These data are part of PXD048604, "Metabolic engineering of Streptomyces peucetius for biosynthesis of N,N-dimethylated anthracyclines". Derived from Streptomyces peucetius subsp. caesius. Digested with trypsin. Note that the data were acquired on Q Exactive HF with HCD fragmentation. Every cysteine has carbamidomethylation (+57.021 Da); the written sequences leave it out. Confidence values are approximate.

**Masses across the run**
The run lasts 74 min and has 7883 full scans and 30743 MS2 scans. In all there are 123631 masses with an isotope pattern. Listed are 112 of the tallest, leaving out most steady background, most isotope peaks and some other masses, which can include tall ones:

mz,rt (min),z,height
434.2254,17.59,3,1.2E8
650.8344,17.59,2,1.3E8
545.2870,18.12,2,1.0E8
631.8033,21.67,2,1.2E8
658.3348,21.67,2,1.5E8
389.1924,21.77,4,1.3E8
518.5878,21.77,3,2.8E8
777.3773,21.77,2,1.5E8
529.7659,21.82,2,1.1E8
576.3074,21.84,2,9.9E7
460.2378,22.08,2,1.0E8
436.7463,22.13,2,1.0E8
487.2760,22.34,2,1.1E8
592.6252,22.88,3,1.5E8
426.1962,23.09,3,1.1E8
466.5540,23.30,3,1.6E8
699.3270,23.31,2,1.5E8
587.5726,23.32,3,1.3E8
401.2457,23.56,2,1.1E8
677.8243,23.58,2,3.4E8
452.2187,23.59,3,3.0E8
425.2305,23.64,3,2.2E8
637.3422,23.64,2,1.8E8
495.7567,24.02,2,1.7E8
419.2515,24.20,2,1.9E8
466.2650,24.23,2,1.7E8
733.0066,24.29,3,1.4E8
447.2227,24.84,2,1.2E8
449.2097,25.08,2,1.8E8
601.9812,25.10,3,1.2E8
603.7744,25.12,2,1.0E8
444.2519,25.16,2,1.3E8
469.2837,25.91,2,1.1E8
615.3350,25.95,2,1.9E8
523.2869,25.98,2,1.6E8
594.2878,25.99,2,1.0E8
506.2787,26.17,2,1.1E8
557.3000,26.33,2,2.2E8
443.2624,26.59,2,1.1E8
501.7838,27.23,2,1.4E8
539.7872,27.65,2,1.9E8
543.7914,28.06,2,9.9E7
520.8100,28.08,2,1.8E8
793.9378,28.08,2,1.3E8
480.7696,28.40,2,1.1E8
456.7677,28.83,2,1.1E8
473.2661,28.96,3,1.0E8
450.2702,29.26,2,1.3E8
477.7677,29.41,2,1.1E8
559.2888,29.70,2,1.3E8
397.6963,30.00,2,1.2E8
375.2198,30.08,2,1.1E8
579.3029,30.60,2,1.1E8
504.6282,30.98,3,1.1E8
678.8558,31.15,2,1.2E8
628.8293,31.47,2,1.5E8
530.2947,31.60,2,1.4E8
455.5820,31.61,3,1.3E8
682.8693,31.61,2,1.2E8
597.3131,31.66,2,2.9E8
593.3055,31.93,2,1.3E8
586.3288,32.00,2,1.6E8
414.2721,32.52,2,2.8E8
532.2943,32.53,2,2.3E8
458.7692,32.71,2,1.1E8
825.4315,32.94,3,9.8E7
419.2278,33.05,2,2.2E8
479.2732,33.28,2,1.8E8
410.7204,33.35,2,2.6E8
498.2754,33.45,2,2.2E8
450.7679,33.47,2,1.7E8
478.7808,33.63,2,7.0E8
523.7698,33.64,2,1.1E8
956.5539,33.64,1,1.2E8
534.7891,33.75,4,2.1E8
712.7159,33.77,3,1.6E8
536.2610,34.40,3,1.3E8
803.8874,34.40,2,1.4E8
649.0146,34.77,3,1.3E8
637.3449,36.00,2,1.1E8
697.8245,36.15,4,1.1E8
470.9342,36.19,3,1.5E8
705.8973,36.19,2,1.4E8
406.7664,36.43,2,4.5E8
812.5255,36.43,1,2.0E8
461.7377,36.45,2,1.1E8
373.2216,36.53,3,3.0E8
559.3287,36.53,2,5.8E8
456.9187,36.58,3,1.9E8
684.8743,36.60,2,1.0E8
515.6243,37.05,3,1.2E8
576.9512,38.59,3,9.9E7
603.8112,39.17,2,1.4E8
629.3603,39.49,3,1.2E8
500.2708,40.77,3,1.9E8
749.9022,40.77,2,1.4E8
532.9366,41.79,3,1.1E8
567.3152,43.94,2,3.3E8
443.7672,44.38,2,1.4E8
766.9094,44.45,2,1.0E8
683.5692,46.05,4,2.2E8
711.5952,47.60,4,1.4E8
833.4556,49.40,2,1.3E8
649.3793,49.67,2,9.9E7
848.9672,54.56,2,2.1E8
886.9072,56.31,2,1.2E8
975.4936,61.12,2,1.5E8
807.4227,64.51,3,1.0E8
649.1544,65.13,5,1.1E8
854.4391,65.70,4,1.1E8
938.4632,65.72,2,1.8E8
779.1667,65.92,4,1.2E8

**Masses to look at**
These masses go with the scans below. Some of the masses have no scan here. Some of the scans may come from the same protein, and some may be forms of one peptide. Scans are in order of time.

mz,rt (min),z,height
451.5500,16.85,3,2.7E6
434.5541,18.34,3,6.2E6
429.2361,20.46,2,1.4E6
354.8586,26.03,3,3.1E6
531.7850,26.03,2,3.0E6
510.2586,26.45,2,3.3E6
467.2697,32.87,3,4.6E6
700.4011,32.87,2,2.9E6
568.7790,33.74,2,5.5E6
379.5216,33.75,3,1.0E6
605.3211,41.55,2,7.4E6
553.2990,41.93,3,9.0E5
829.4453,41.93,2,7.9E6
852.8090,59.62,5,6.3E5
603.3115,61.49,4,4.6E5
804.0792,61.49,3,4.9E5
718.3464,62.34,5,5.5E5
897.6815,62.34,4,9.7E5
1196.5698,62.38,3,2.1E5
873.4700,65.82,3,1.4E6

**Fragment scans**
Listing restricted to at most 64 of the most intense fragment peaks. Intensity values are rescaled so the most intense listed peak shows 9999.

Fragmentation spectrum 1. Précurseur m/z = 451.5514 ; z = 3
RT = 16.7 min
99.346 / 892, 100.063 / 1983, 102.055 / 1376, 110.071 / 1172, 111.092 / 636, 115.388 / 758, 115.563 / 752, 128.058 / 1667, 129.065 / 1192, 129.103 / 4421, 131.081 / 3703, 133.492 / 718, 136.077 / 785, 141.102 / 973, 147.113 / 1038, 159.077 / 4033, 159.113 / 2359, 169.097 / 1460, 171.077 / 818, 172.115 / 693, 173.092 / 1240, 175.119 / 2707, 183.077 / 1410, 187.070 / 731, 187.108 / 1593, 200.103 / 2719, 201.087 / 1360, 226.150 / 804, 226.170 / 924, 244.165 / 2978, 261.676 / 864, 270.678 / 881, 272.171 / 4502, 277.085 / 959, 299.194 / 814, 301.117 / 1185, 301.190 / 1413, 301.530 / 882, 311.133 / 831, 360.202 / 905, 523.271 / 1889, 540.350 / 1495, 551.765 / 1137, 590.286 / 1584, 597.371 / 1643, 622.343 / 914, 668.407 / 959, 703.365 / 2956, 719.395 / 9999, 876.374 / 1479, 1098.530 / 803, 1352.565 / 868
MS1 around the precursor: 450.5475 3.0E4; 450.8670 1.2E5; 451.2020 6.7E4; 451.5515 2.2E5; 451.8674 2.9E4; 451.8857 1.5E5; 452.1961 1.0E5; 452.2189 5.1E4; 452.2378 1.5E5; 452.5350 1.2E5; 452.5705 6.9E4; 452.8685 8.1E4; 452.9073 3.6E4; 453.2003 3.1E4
Call: VSADNM[Oxidation]PVNHPR
P(correct): 0.99
Explained peaks: immonium H 110.071 | a2 159.113 | b2-H2O 169.097 | y1 175.119 | b2 187.108 | y2 272.171 | ADN internal 301.117 | y6^2+ 360.202 | y4 523.271 | y5 622.343 | y6 719.395

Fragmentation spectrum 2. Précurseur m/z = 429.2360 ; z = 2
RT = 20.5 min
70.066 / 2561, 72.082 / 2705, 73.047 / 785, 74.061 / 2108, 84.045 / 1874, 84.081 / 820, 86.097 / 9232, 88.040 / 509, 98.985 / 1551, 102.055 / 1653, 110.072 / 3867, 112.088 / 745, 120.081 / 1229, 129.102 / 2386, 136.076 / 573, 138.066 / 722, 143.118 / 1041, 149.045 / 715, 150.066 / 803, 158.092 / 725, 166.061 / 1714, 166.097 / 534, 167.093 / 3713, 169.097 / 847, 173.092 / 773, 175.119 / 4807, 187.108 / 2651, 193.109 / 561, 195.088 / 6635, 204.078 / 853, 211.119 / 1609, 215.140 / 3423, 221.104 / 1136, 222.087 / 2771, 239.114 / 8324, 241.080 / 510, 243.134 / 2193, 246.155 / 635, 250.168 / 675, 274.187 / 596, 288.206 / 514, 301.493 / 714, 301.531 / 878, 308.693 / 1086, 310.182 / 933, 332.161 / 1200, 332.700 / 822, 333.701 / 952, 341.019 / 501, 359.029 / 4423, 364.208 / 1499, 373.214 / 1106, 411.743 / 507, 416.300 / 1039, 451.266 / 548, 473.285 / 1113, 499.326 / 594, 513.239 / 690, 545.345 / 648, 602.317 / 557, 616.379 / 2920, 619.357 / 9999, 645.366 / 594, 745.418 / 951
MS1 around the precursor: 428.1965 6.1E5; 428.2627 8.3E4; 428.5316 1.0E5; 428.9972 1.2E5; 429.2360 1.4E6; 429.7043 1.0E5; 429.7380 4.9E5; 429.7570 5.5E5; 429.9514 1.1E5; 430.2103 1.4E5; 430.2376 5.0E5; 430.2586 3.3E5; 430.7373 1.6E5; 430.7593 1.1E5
Call: THPAYLR
P(correct): 0.90
Explained peaks: immonium P 70.066 | a1 74.061 | immonium L/I 86.097 | immonium H 110.072 | immonium R-NH3 112.088 | immonium Y 136.076 | y1-NH3 158.092 | PA internal 169.097 | y1 175.119 | a2 211.119 | b2-H2O 221.104 | b2 239.114 | y2 288.206 | y5^2+ 310.182 | PAY internal 332.161 | y3 451.266 | y5 619.357
Likely co-fragmented peptide: LEAEKLR, charge 2, m/z 429.76; its peaks: b2 243.134 | y3 416.300 | y4 545.345 | y5 616.379 | y6 745.418

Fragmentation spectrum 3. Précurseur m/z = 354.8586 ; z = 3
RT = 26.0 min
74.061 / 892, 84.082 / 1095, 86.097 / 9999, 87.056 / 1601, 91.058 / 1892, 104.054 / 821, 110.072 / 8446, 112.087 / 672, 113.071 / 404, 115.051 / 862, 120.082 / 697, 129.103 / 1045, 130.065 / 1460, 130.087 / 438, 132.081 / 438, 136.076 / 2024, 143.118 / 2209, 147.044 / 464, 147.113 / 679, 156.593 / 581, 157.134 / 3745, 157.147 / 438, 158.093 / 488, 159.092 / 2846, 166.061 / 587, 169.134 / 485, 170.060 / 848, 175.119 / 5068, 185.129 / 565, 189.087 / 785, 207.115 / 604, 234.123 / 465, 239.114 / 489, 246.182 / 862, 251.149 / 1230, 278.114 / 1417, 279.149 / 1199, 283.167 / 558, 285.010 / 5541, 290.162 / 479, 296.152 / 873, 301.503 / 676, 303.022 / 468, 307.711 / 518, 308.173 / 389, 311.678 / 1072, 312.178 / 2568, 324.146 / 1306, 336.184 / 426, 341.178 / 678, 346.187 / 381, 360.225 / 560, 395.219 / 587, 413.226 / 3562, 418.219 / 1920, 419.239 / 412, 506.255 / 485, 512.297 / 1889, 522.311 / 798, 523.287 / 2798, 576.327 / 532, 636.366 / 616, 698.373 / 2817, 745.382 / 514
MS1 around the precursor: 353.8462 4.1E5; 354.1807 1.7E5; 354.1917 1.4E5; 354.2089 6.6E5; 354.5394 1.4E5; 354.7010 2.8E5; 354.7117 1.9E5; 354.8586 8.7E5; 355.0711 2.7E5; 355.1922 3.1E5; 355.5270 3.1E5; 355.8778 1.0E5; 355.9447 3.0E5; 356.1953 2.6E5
Call: GGIHWVTHR
P(correct): 0.95
Explained peaks: immonium T 74.061 | immonium L/I 86.097 | a2 87.056 | immonium H 110.072 | immonium R-NH3 112.087 | b2 115.051 | y2^2+ 156.593 | y1-NH3 158.093 | immonium W 159.092 | y1 175.119 | y3^2+ 207.115 | TH internal 239.114 | IH internal 251.149 | y6^3+ 279.149 | HW-CO internal 296.152 | GIH internal 308.173 | y2 312.178 | HW internal 324.146 | y5-NH3^2+ 341.178 | y3-H2O 395.219 | y3 413.226 | y6^2+ 418.219 | y4 512.297 | y5 698.373

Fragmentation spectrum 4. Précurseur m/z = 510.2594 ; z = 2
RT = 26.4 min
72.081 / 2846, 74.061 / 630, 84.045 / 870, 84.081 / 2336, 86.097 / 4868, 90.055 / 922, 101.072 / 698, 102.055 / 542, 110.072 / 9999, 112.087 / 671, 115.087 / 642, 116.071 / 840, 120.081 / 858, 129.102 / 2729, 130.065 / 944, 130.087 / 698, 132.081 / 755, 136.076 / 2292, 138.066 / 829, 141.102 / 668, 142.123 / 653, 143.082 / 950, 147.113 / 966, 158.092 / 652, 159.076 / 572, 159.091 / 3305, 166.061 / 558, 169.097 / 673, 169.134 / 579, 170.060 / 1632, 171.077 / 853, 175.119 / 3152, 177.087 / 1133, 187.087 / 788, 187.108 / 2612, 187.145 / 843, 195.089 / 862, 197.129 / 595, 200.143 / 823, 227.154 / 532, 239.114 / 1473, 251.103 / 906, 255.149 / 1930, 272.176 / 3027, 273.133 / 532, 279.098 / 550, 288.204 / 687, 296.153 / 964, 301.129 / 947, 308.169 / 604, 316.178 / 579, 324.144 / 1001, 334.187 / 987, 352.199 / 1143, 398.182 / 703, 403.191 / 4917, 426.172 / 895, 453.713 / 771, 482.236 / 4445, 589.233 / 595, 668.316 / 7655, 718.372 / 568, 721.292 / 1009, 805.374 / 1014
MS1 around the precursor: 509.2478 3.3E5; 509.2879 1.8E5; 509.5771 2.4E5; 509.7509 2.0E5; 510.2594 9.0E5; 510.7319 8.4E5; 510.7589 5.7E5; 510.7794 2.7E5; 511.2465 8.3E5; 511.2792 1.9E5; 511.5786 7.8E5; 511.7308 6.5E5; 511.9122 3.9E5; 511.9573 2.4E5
Call: LTHWGSYR
P(correct): 0.99
Explained peaks: immonium T 74.061 | immonium L/I 86.097 | immonium H 110.072 | immonium R-NH3 112.087 | immonium Y 136.076 | y1-NH3 158.092 | immonium W 159.091 | y1 175.119 | a2 187.145 | b2-H2O 197.129 | TH internal 239.114 | SY internal 251.103 | HW-CO internal 296.153 | HW internal 324.144 | b3-H2O 334.187 | b3 352.199 | y6^2+ 403.191 | y7^2+ 453.713 | y4 482.236 | y5 668.316 | y6 805.374

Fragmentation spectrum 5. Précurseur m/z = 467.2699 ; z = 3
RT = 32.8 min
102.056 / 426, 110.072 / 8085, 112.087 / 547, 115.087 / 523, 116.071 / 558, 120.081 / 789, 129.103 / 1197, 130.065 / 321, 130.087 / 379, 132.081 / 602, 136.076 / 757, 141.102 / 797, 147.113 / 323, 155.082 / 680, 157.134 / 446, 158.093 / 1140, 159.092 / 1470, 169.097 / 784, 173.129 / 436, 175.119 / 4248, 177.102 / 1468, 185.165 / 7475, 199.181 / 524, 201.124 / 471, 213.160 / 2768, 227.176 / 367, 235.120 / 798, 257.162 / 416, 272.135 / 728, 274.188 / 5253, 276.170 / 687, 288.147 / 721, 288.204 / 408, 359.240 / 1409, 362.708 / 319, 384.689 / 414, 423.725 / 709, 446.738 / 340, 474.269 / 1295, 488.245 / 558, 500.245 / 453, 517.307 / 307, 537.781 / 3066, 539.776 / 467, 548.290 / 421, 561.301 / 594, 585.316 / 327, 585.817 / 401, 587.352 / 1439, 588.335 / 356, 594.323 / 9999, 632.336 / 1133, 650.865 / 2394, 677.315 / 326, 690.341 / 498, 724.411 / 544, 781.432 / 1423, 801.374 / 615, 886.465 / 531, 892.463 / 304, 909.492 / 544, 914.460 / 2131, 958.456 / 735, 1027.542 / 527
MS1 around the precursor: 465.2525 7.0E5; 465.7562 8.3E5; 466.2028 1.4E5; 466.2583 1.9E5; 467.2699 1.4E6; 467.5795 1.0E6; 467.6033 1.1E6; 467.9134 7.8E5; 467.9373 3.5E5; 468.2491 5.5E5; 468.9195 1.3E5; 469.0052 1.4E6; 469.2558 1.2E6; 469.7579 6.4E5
Call: VLLVERETGEVR
P(correct): 0.99
Explained peaks: immonium E 102.056 | immonium R-NH3 112.087 | y1-NH3 158.093 | y1 175.119 | a2 185.165 | LL-CO internal 199.181 | b2 213.160 | LL internal 227.176 | y2-NH3 257.162 | y2 274.188 | y7^2+ 423.725 | y8^2+ 488.245 | y9^2+ 537.781 | y5 561.301 | y10-H2O^2+ 585.316 | y10-H2O^2+ isotope 585.817 | y10^2+ 594.323 | y11^2+ 650.865 | y6 690.341 | y8-NH3 958.456

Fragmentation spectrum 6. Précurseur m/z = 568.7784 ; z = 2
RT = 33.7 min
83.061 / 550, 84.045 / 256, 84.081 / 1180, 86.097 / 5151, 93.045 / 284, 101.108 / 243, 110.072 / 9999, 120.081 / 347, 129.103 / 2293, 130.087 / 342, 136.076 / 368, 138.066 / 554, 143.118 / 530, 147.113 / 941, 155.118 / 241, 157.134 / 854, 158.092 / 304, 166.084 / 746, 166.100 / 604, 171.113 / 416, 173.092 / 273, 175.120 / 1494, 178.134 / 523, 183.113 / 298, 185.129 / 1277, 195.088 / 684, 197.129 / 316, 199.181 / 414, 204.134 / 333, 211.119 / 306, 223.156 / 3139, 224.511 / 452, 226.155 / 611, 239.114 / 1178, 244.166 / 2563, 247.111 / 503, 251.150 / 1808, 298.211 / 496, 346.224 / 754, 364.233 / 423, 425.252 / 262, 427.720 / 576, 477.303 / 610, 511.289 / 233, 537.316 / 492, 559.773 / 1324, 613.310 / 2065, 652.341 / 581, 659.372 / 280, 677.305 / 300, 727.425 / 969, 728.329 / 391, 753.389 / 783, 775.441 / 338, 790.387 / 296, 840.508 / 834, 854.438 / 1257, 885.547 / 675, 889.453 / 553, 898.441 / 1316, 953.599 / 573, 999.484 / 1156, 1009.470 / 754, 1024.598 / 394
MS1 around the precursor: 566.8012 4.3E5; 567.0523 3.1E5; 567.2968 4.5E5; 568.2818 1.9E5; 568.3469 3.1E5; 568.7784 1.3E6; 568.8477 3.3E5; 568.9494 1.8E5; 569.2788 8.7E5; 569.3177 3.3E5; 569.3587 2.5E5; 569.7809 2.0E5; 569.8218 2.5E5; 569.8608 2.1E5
Call: HTGLDGFYAR
P(correct): 0.99
Explained peaks: immonium L/I 86.097 | immonium H 110.072 | immonium F 120.081 | immonium Y 136.076 | GL-CO internal 143.118 | y1-NH3 158.092 | GL internal 171.113 | y1 175.120 | a2 211.119 | b2 239.114 | parent-H2O^2+ 559.773 | y5 613.310 | b7 728.329 | y8 898.441 | y9 999.484

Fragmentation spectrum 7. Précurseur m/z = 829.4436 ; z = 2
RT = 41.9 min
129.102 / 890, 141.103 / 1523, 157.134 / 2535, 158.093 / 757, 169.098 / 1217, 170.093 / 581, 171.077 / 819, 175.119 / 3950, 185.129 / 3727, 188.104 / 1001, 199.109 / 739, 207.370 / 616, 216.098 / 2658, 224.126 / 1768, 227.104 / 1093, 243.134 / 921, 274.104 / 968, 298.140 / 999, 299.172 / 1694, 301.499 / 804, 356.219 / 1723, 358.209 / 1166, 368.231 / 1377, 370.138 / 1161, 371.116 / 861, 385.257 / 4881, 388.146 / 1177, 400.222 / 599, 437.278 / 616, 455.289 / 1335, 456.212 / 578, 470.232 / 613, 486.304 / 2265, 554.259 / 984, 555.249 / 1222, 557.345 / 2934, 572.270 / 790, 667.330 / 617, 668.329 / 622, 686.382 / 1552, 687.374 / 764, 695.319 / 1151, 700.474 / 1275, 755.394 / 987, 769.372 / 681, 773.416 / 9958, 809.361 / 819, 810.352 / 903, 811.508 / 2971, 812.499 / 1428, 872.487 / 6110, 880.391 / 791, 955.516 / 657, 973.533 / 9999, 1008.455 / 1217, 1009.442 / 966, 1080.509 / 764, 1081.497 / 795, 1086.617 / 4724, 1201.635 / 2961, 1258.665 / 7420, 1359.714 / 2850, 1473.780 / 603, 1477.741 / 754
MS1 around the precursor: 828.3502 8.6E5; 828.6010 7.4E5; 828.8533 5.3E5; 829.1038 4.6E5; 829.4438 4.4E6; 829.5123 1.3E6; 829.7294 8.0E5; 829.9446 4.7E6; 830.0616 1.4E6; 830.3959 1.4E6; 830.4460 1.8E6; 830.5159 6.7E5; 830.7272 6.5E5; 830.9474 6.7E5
Call: LANTGDLTVSEATPLR
P(correct): 0.99
Explained peaks: a2 157.134 | y1-NH3 158.093 | y1 175.119 | b2 185.129 | NT-CO internal 188.104 | TP internal 199.109 | NT internal 216.098 | TGD internal 274.104 | b3 299.172 | y3-NH3 368.231 | y3 385.257 | NTGD internal 388.146 | b4 400.222 | y4 486.304 | b6-H2O 554.259 | y5 557.345 | b6 572.270 | b7-NH3 668.329 | y6 686.382 | b8-NH3 769.372 | y7 773.416 | y8 872.487 | y9-H2O 955.516 | y9 973.533 | y10 1086.617 | y11 1201.635 | y12 1258.665 | y13 1359.714
Likely co-fragmented peptide: APEFTEAAGHGLNLAQANCSVSSR, charge 3, m/z 829.73; its peaks: b2 169.098 | b3 298.140 | y6 695.319 | y7 809.361 | y8 880.391 | y9 1008.455

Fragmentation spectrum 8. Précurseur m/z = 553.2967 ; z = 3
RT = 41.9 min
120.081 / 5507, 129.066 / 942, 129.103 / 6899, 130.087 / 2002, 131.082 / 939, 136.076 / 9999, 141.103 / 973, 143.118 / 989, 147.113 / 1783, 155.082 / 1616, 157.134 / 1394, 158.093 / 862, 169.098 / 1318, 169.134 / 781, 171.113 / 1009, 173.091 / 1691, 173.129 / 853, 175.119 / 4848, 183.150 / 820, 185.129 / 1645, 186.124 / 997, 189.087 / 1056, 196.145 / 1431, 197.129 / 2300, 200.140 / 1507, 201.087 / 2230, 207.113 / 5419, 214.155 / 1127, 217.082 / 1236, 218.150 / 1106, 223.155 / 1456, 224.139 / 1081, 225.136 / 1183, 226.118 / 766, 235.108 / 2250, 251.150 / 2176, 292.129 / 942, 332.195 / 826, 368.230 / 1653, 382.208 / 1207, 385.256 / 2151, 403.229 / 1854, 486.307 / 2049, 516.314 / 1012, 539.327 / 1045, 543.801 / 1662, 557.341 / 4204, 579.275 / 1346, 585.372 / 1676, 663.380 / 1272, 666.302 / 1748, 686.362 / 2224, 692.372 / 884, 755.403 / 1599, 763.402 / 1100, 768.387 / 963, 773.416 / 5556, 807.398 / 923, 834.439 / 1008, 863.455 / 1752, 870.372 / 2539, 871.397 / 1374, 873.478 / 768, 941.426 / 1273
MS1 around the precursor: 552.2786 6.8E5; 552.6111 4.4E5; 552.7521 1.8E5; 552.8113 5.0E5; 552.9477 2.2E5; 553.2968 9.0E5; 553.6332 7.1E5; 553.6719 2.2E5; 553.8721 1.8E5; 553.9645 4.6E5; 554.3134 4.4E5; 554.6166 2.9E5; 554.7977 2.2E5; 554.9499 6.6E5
The same neutral mass as scan 7, at another charge and at about the same time. The peaks in common include that scan's b2, y1, y3, y4, y5 and y7.
Call: LANTGDLTVSEATPLR
P(correct): 0.90
Explained peaks: a2 157.134 | y1-NH3 158.093 | y1 175.119 | b2 185.129 | y3-NH3 368.230 | b4-H2O 382.208 | y3 385.256 | y4 486.307 | y5-H2O 539.327 | y5 557.341 | y7-H2O 755.403 | b8-H2O 768.387 | y7 773.416
Likely co-fragmented peptide: YAGFSPCFR, charge 2, m/z 552.75; its peaks: b2 235.108 | b3 292.129 | y4 579.275 | y5 666.302 | y8 941.426

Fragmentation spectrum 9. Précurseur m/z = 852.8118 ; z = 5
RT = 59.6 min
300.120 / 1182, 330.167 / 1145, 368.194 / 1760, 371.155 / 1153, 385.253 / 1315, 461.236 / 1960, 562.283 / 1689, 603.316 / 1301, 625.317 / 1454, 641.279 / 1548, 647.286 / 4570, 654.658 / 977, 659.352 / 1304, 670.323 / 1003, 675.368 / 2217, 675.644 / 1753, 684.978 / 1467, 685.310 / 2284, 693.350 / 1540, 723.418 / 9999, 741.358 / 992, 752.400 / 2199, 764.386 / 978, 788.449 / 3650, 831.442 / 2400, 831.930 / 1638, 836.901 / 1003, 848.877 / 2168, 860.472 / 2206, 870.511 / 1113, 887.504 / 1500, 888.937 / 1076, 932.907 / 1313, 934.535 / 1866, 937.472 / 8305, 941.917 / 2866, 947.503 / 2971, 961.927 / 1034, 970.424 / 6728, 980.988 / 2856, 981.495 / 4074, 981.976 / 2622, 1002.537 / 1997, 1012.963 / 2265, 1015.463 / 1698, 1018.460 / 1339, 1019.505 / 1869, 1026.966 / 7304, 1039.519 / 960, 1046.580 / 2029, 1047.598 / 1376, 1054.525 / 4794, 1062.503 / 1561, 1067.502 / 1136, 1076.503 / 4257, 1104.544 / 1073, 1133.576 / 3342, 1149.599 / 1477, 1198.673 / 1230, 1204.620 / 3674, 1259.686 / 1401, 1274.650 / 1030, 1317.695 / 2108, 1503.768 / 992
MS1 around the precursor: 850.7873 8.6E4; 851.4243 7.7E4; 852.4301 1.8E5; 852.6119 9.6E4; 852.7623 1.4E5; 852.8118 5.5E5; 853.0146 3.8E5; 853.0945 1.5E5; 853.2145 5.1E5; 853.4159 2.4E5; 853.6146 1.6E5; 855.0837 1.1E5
Call: ETGEVREVDRSEHGDADGLVFSPDSAWLAWSHPGPSPLR with an M+1 precursor
P(correct): 0.65
Competing matches: ETGEVREVDRSEHGDADGLVFSPDSAWIAWSHPGPSPLR with an M+1 precursor, 0.25
Explained peaks under the best match: SPD internal 300.120 | PDSA internal 371.155 | y3 385.253 | y17^3+ 625.317 | b18^3+ 647.286 | y12^2+ 659.352 | PDSAWL internal 670.323 | b19^3+ 684.978 | b12-H2O^2+ 685.310 | y7 723.418 | y13^2+ 752.400 | y15^2+ 831.442 | b15^2+ 848.877 | y8 860.472 | y16^2+ 888.937 | b17-H2O^2+ 932.907 | y17^2+ 937.472 | b17^2+ 941.917 | y9 947.503 | b18-NH3^2+ 961.927 | b18^2+ 970.424 | y18^2+ 980.988 | y18^2+ isotope 981.495 | b9 1015.463 | b19-NH3^2+ 1018.460 | b19^2+ 1026.966 | y19^2+ 1054.525 | b20-H2O^2+ 1067.502 | b20^2+ 1076.503 | y10 1133.576 | y11 1204.620 | y12 1317.695 | y13 1503.768

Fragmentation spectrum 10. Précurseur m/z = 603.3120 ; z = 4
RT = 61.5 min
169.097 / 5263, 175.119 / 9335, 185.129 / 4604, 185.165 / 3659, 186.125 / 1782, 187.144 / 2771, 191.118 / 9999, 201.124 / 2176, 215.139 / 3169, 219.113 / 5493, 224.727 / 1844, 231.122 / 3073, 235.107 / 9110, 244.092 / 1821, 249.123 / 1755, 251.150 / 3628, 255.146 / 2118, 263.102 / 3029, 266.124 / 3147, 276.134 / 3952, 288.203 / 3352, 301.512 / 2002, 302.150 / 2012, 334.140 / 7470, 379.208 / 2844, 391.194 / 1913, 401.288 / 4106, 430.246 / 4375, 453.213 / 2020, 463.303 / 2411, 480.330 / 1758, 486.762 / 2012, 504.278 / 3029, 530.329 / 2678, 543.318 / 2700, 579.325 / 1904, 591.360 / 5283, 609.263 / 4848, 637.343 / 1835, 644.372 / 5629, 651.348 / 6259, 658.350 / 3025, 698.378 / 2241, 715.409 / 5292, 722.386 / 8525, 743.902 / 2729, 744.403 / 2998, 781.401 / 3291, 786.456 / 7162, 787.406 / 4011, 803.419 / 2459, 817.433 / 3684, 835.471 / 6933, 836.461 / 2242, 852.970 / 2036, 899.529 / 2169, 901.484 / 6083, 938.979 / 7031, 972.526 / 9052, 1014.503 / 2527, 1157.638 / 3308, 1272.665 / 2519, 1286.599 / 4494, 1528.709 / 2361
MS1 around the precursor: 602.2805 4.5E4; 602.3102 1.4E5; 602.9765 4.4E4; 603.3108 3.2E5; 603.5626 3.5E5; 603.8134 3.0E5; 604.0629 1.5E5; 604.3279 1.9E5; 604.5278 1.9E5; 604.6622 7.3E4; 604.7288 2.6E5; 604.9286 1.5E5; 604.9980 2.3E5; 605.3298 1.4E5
Call: FADFQPAFTLDGKHLAFLSER
P(correct): 0.99
Explained peaks: y1 175.119 | a2 191.118 | b2 219.113 | b3 334.140 | y3 391.194 | y8^2+ 486.762 | y4 504.278 | y10^2+ 579.325 | b5 609.263 | y5 651.348 | y6 722.386 | y13^2+ 743.902 | y13^2+ isotope 744.403 | y14^2+ 817.433 | y7 835.471 | y15^2+ 852.970 | y16^2+ 901.484 | y8 972.526 | y10 1157.638 | y11 1272.665

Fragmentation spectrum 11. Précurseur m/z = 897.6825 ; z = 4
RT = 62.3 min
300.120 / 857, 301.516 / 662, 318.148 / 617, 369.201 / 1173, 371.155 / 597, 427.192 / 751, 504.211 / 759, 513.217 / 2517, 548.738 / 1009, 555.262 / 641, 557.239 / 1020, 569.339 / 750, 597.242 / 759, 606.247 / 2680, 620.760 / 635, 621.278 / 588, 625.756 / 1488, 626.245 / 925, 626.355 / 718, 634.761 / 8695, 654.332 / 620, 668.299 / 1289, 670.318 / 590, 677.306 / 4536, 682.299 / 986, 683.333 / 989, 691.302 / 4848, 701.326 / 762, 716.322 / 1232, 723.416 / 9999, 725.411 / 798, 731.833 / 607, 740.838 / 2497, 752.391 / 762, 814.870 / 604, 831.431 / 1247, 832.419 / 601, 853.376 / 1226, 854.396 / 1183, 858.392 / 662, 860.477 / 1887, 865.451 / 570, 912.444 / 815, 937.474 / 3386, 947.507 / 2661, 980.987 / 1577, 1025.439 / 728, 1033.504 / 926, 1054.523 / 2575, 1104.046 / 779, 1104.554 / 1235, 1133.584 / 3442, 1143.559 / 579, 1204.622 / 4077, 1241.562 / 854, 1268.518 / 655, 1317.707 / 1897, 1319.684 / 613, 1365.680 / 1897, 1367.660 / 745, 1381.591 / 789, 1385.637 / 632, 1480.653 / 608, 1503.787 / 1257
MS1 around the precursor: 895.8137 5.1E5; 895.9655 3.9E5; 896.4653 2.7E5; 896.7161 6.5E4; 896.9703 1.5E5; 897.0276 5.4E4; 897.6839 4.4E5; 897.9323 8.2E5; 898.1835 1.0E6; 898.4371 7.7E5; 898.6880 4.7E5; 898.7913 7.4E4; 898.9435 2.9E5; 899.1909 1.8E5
Call: EVDRSEHGDADGLVFSPDSAWIAWSHPGPSPLR
P(correct): 0.50
Competing matches: EVDRSEHGDADGLVFSPDSAWLAWSHPGPSPLR, 0.50
Explained peaks under the best match: SPD internal 300.120 | PDSA internal 371.155 | b7^2+ 427.192 | b9-H2O^2+ 504.211 | b9^2+ 513.217 | b10^2+ 548.738 | PDSAW internal 557.239 | y5 569.339 | b11-H2O^2+ 597.242 | b11^2+ 606.247 | b12-H2O^2+ 625.756 | b12-NH3^2+ 626.245 | y6 626.355 | b12^2+ 634.761 | y18^3+ 654.332 | PDSAWI internal 670.318 | b13-H2O^2+ 682.299 | b13^2+ 691.302 | b6 716.322 | y7 723.416 | b14-H2O^2+ 731.833 | b14^2+ 740.838 | y13^2+ 752.391 | y15^2+ 831.431 | b7 853.376 | y8 860.477 | y26^3+ 912.444 | y17^2+ 937.474 | y9 947.507 | y18^2+ 980.987 | b9 1025.439 | y19^2+ 1054.523 | y20^2+ 1104.046 | y20^2+ isotope 1104.554 | y10 1133.584 | y11 1204.622 | b12 1268.518 | y12 1317.707 | b13 1381.591 | b14 1480.653 | y13 1503.787

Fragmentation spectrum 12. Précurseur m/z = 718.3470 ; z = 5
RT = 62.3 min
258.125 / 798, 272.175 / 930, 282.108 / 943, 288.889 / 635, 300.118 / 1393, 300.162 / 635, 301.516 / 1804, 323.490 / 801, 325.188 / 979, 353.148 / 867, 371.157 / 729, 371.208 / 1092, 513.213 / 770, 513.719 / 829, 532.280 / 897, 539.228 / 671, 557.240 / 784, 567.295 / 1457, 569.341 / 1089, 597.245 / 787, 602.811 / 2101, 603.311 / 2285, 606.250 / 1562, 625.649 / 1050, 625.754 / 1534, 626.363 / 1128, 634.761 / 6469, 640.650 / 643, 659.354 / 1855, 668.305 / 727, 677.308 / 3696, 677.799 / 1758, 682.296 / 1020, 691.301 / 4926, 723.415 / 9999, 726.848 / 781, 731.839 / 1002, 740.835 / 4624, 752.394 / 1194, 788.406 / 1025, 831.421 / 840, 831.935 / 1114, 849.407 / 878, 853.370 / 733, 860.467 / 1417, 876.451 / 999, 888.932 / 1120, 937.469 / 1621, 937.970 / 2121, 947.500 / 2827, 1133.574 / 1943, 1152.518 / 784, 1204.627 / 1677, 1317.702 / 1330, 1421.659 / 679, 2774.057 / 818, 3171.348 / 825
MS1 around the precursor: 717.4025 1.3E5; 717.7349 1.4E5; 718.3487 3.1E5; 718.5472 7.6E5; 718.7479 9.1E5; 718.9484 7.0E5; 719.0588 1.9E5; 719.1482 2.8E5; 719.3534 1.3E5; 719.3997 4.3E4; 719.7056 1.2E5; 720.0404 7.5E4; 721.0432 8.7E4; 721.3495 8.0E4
Call: EVDRSEHGDADGLVFSPDSAWIAWSHPGPSPLR
P(correct): 0.50
Competing matches: EVDRSEHGDADGLVFSPDSAWLAWSHPGPSPLR, 0.50
Explained peaks under the best match: AW internal 258.125 | SPD-H2O internal 282.108 | SPD internal 300.118 | PDSA internal 371.157 | AWI internal 371.208 | b9^2+ 513.213 | b9^2+ isotope 513.719 | y10^2+ 567.295 | y5 569.341 | b11-H2O^2+ 597.245 | y11^2+ 602.811 | y11^2+ isotope 603.311 | b11^2+ 606.250 | b12-H2O^2+ 625.754 | y6 626.363 | b12^2+ 634.761 | y12^2+ 659.354 | b13-H2O^2+ 682.296 | b13^2+ 691.301 | y7 723.415 | b14-H2O^2+ 731.839 | b14^2+ 740.835 | y13^2+ 752.394 | y15^2+ 831.421 | b7 853.370 | y8 860.467 | y16^2+ 888.932 | y17^2+ 937.469 | y17^2+ isotope 937.970 | y9 947.500 | y10 1133.574 | y11 1204.627 | y12 1317.702

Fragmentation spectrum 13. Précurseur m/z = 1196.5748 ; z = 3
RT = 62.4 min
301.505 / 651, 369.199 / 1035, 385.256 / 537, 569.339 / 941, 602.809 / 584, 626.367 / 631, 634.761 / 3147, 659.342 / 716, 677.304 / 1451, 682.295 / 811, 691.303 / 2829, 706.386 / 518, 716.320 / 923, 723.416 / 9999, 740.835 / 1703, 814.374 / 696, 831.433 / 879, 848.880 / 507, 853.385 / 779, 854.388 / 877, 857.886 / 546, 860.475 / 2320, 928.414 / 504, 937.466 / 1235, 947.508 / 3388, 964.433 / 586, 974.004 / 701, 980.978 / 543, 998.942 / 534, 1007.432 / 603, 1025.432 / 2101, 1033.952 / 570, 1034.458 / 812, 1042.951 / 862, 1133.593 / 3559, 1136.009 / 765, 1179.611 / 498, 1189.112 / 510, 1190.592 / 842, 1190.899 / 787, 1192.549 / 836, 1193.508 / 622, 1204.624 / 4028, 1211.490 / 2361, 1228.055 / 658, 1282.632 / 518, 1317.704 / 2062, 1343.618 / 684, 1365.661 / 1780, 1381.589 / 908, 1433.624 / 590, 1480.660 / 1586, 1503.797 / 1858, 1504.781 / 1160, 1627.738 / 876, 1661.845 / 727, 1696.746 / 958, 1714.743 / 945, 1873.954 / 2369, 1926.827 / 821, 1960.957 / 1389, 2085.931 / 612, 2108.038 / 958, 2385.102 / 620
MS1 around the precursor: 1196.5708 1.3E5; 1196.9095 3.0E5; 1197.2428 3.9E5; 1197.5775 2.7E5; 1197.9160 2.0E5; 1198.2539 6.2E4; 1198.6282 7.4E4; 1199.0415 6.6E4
Call: EVDRSEHGDADGLVFSPDSAWIAWSHPGPSPLR
P(correct): 0.50
Competing matches: EVDRSEHGDADGLVFSPDSAWLAWSHPGPSPLR, 0.50
Explained peaks under the best match: y3 385.256 | y5 569.339 | y11^2+ 602.809 | y6 626.367 | b12^2+ 634.761 | b13-H2O^2+ 682.295 | b13^2+ 691.303 | y7-NH3 706.386 | b6 716.320 | y7 723.416 | b14^2+ 740.835 | b15^2+ 814.374 | y15^2+ 831.433 | b16-H2O^2+ 848.880 | b7 853.385 | b16^2+ 857.886 | y8 860.475 | y17^2+ 937.466 | y9 947.508 | y18^2+ 980.978 | b19-NH3^2+ 998.942 | b19^2+ 1007.432 | b9 1025.432 | b20-H2O^2+ 1033.952 | b20-NH3^2+ 1034.458 | b20^2+ 1042.951 | y10 1133.593 | b21^2+ 1136.009 | y22^2+ 1189.112 | parent-NH3^3+ 1190.899 | b22^2+ 1192.549 | y11 1204.624 | b11 1211.490 | b23^2+ 1228.055 | y12 1317.704 | b13 1381.589 | b14 1480.660 | y13 1503.797 | b15 1627.738 | y15 1661.845 | b16-H2O 1696.746 | b16 1714.743 | y17 1873.954 | b18 1926.827 | y18 1960.957 | y19 2108.038

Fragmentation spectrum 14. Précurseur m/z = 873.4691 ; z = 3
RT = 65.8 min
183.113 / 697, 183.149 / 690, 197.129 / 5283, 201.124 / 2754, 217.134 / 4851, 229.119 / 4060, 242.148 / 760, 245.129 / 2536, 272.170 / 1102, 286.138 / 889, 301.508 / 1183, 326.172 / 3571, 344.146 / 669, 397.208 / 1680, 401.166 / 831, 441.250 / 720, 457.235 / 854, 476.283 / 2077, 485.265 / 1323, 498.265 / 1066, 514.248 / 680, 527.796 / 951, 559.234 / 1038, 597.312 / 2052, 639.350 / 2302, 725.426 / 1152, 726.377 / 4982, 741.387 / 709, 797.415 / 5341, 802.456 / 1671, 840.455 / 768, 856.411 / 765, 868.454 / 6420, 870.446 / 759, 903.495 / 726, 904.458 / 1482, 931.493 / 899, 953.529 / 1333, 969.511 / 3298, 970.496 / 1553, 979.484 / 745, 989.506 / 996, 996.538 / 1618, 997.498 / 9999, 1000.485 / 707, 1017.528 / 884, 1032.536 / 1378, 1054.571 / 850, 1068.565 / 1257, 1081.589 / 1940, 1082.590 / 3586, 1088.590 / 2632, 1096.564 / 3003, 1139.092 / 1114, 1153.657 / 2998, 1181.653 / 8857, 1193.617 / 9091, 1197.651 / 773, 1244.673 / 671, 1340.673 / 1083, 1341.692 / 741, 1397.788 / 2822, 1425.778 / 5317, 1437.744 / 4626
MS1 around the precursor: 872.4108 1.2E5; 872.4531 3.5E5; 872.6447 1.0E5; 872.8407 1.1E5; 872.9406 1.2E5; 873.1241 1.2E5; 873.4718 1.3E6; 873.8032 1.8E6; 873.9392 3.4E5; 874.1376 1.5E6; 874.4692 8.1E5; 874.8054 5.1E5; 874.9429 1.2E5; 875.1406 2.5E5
Call: IDLDGLADRIVPFPVEAASYSTLR
P(correct): 0.99
Explained peaks: VP internal 197.129 | a2 201.124 | PF-CO internal 217.134 | b2 229.119 | GLA internal 242.148 | PF internal 245.129 | LDG internal 286.138 | PVE internal 326.172 | DLD internal 344.146 | PVEA internal 397.208 | DLDG internal 401.166 | VPFP internal 441.250 | b4 457.235 | y4 476.283 | b5 514.248 | y11^2+ 597.312 | y5 639.350 | y6 726.377 | y7 797.415 | b15-H2O^2+ 802.456 | y8 868.454 | y16^2+ 903.495 | b9 969.511 | y9-H2O 979.484 | y18^2+ 996.538 | y9 997.498 | y20^2+ 1081.589 | b10 1082.590 | y10 1096.564 | y21^2+ 1139.092 | a11 1153.657 | b11 1181.653 | y11 1193.617 | y12 1340.673 | a13 1397.788 | b13 1425.778 | y13 1437.744

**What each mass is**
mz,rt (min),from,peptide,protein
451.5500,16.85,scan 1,VSADNM[Oxidation]PVNHPR,Tricorn protease homolog (A0ABY6I7V6)
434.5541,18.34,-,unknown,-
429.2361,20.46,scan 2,THPAYLR,Tricorn protease homolog (A0ABY6I7V6)
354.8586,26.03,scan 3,GGIHWVTHR,Tricorn protease homolog (A0ABY6I7V6)
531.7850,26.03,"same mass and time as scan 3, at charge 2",GGIHWVTHR,Tricorn protease homolog (A0ABY6I7V6)
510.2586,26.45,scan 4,LTHWGSYR,Tricorn protease homolog (A0ABY6I7V6)
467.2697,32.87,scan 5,VLLVERETGEVR,Tricorn protease homolog (A0ABY6I7V6)
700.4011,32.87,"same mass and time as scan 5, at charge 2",VLLVERETGEVR,Tricorn protease homolog (A0ABY6I7V6)
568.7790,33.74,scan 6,HTGLDGFYAR,Tricorn protease homolog (A0ABY6I7V6)
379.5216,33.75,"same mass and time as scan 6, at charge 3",HTGLDGFYAR,Tricorn protease homolog (A0ABY6I7V6)
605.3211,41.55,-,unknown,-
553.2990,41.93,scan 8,LANTGDLTVSEATPLR,Tricorn protease homolog (A0ABY6I7V6)
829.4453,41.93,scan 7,LANTGDLTVSEATPLR,Tricorn protease homolog (A0ABY6I7V6)
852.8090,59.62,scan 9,ETGEVREVDRSEHGDADGLVFSPDSAWLAWSHPGPSPLR with an M+1 precursor (I or L uncertain),Tricorn protease homolog (A0ABY6I7V6)
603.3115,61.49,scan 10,FADFQPAFTLDGKHLAFLSER,Tricorn protease homolog (A0ABY6I7V6)
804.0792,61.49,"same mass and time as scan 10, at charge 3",FADFQPAFTLDGKHLAFLSER,Tricorn protease homolog (A0ABY6I7V6)
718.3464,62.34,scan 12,EVDRSEHGDADGLVFSPDSAWIAWSHPGPSPLR (I or L uncertain),Tricorn protease homolog (A0ABY6I7V6)
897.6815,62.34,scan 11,EVDRSEHGDADGLVFSPDSAWIAWSHPGPSPLR (I or L uncertain),Tricorn protease homolog (A0ABY6I7V6)
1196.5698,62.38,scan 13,EVDRSEHGDADGLVFSPDSAWIAWSHPGPSPLR (I or L uncertain),Tricorn protease homolog (A0ABY6I7V6)
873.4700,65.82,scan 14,IDLDGLADRIVPFPVEAASYSTLR,Tricorn protease homolog (A0ABY6I7V6)

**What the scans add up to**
- Scans 1, 2, 3, 4, 5, 6, 7, 8, 9, 10, 11, 12, 13 and 14: 11 peptides of Tricorn protease homolog (OGH68_11550, A0ABY6I7V6). These scans cover residues 2-8, 38-49, 82-89, 225-234, 305-313, 400-444, 448-484 and 547-570 of its 1067 residues.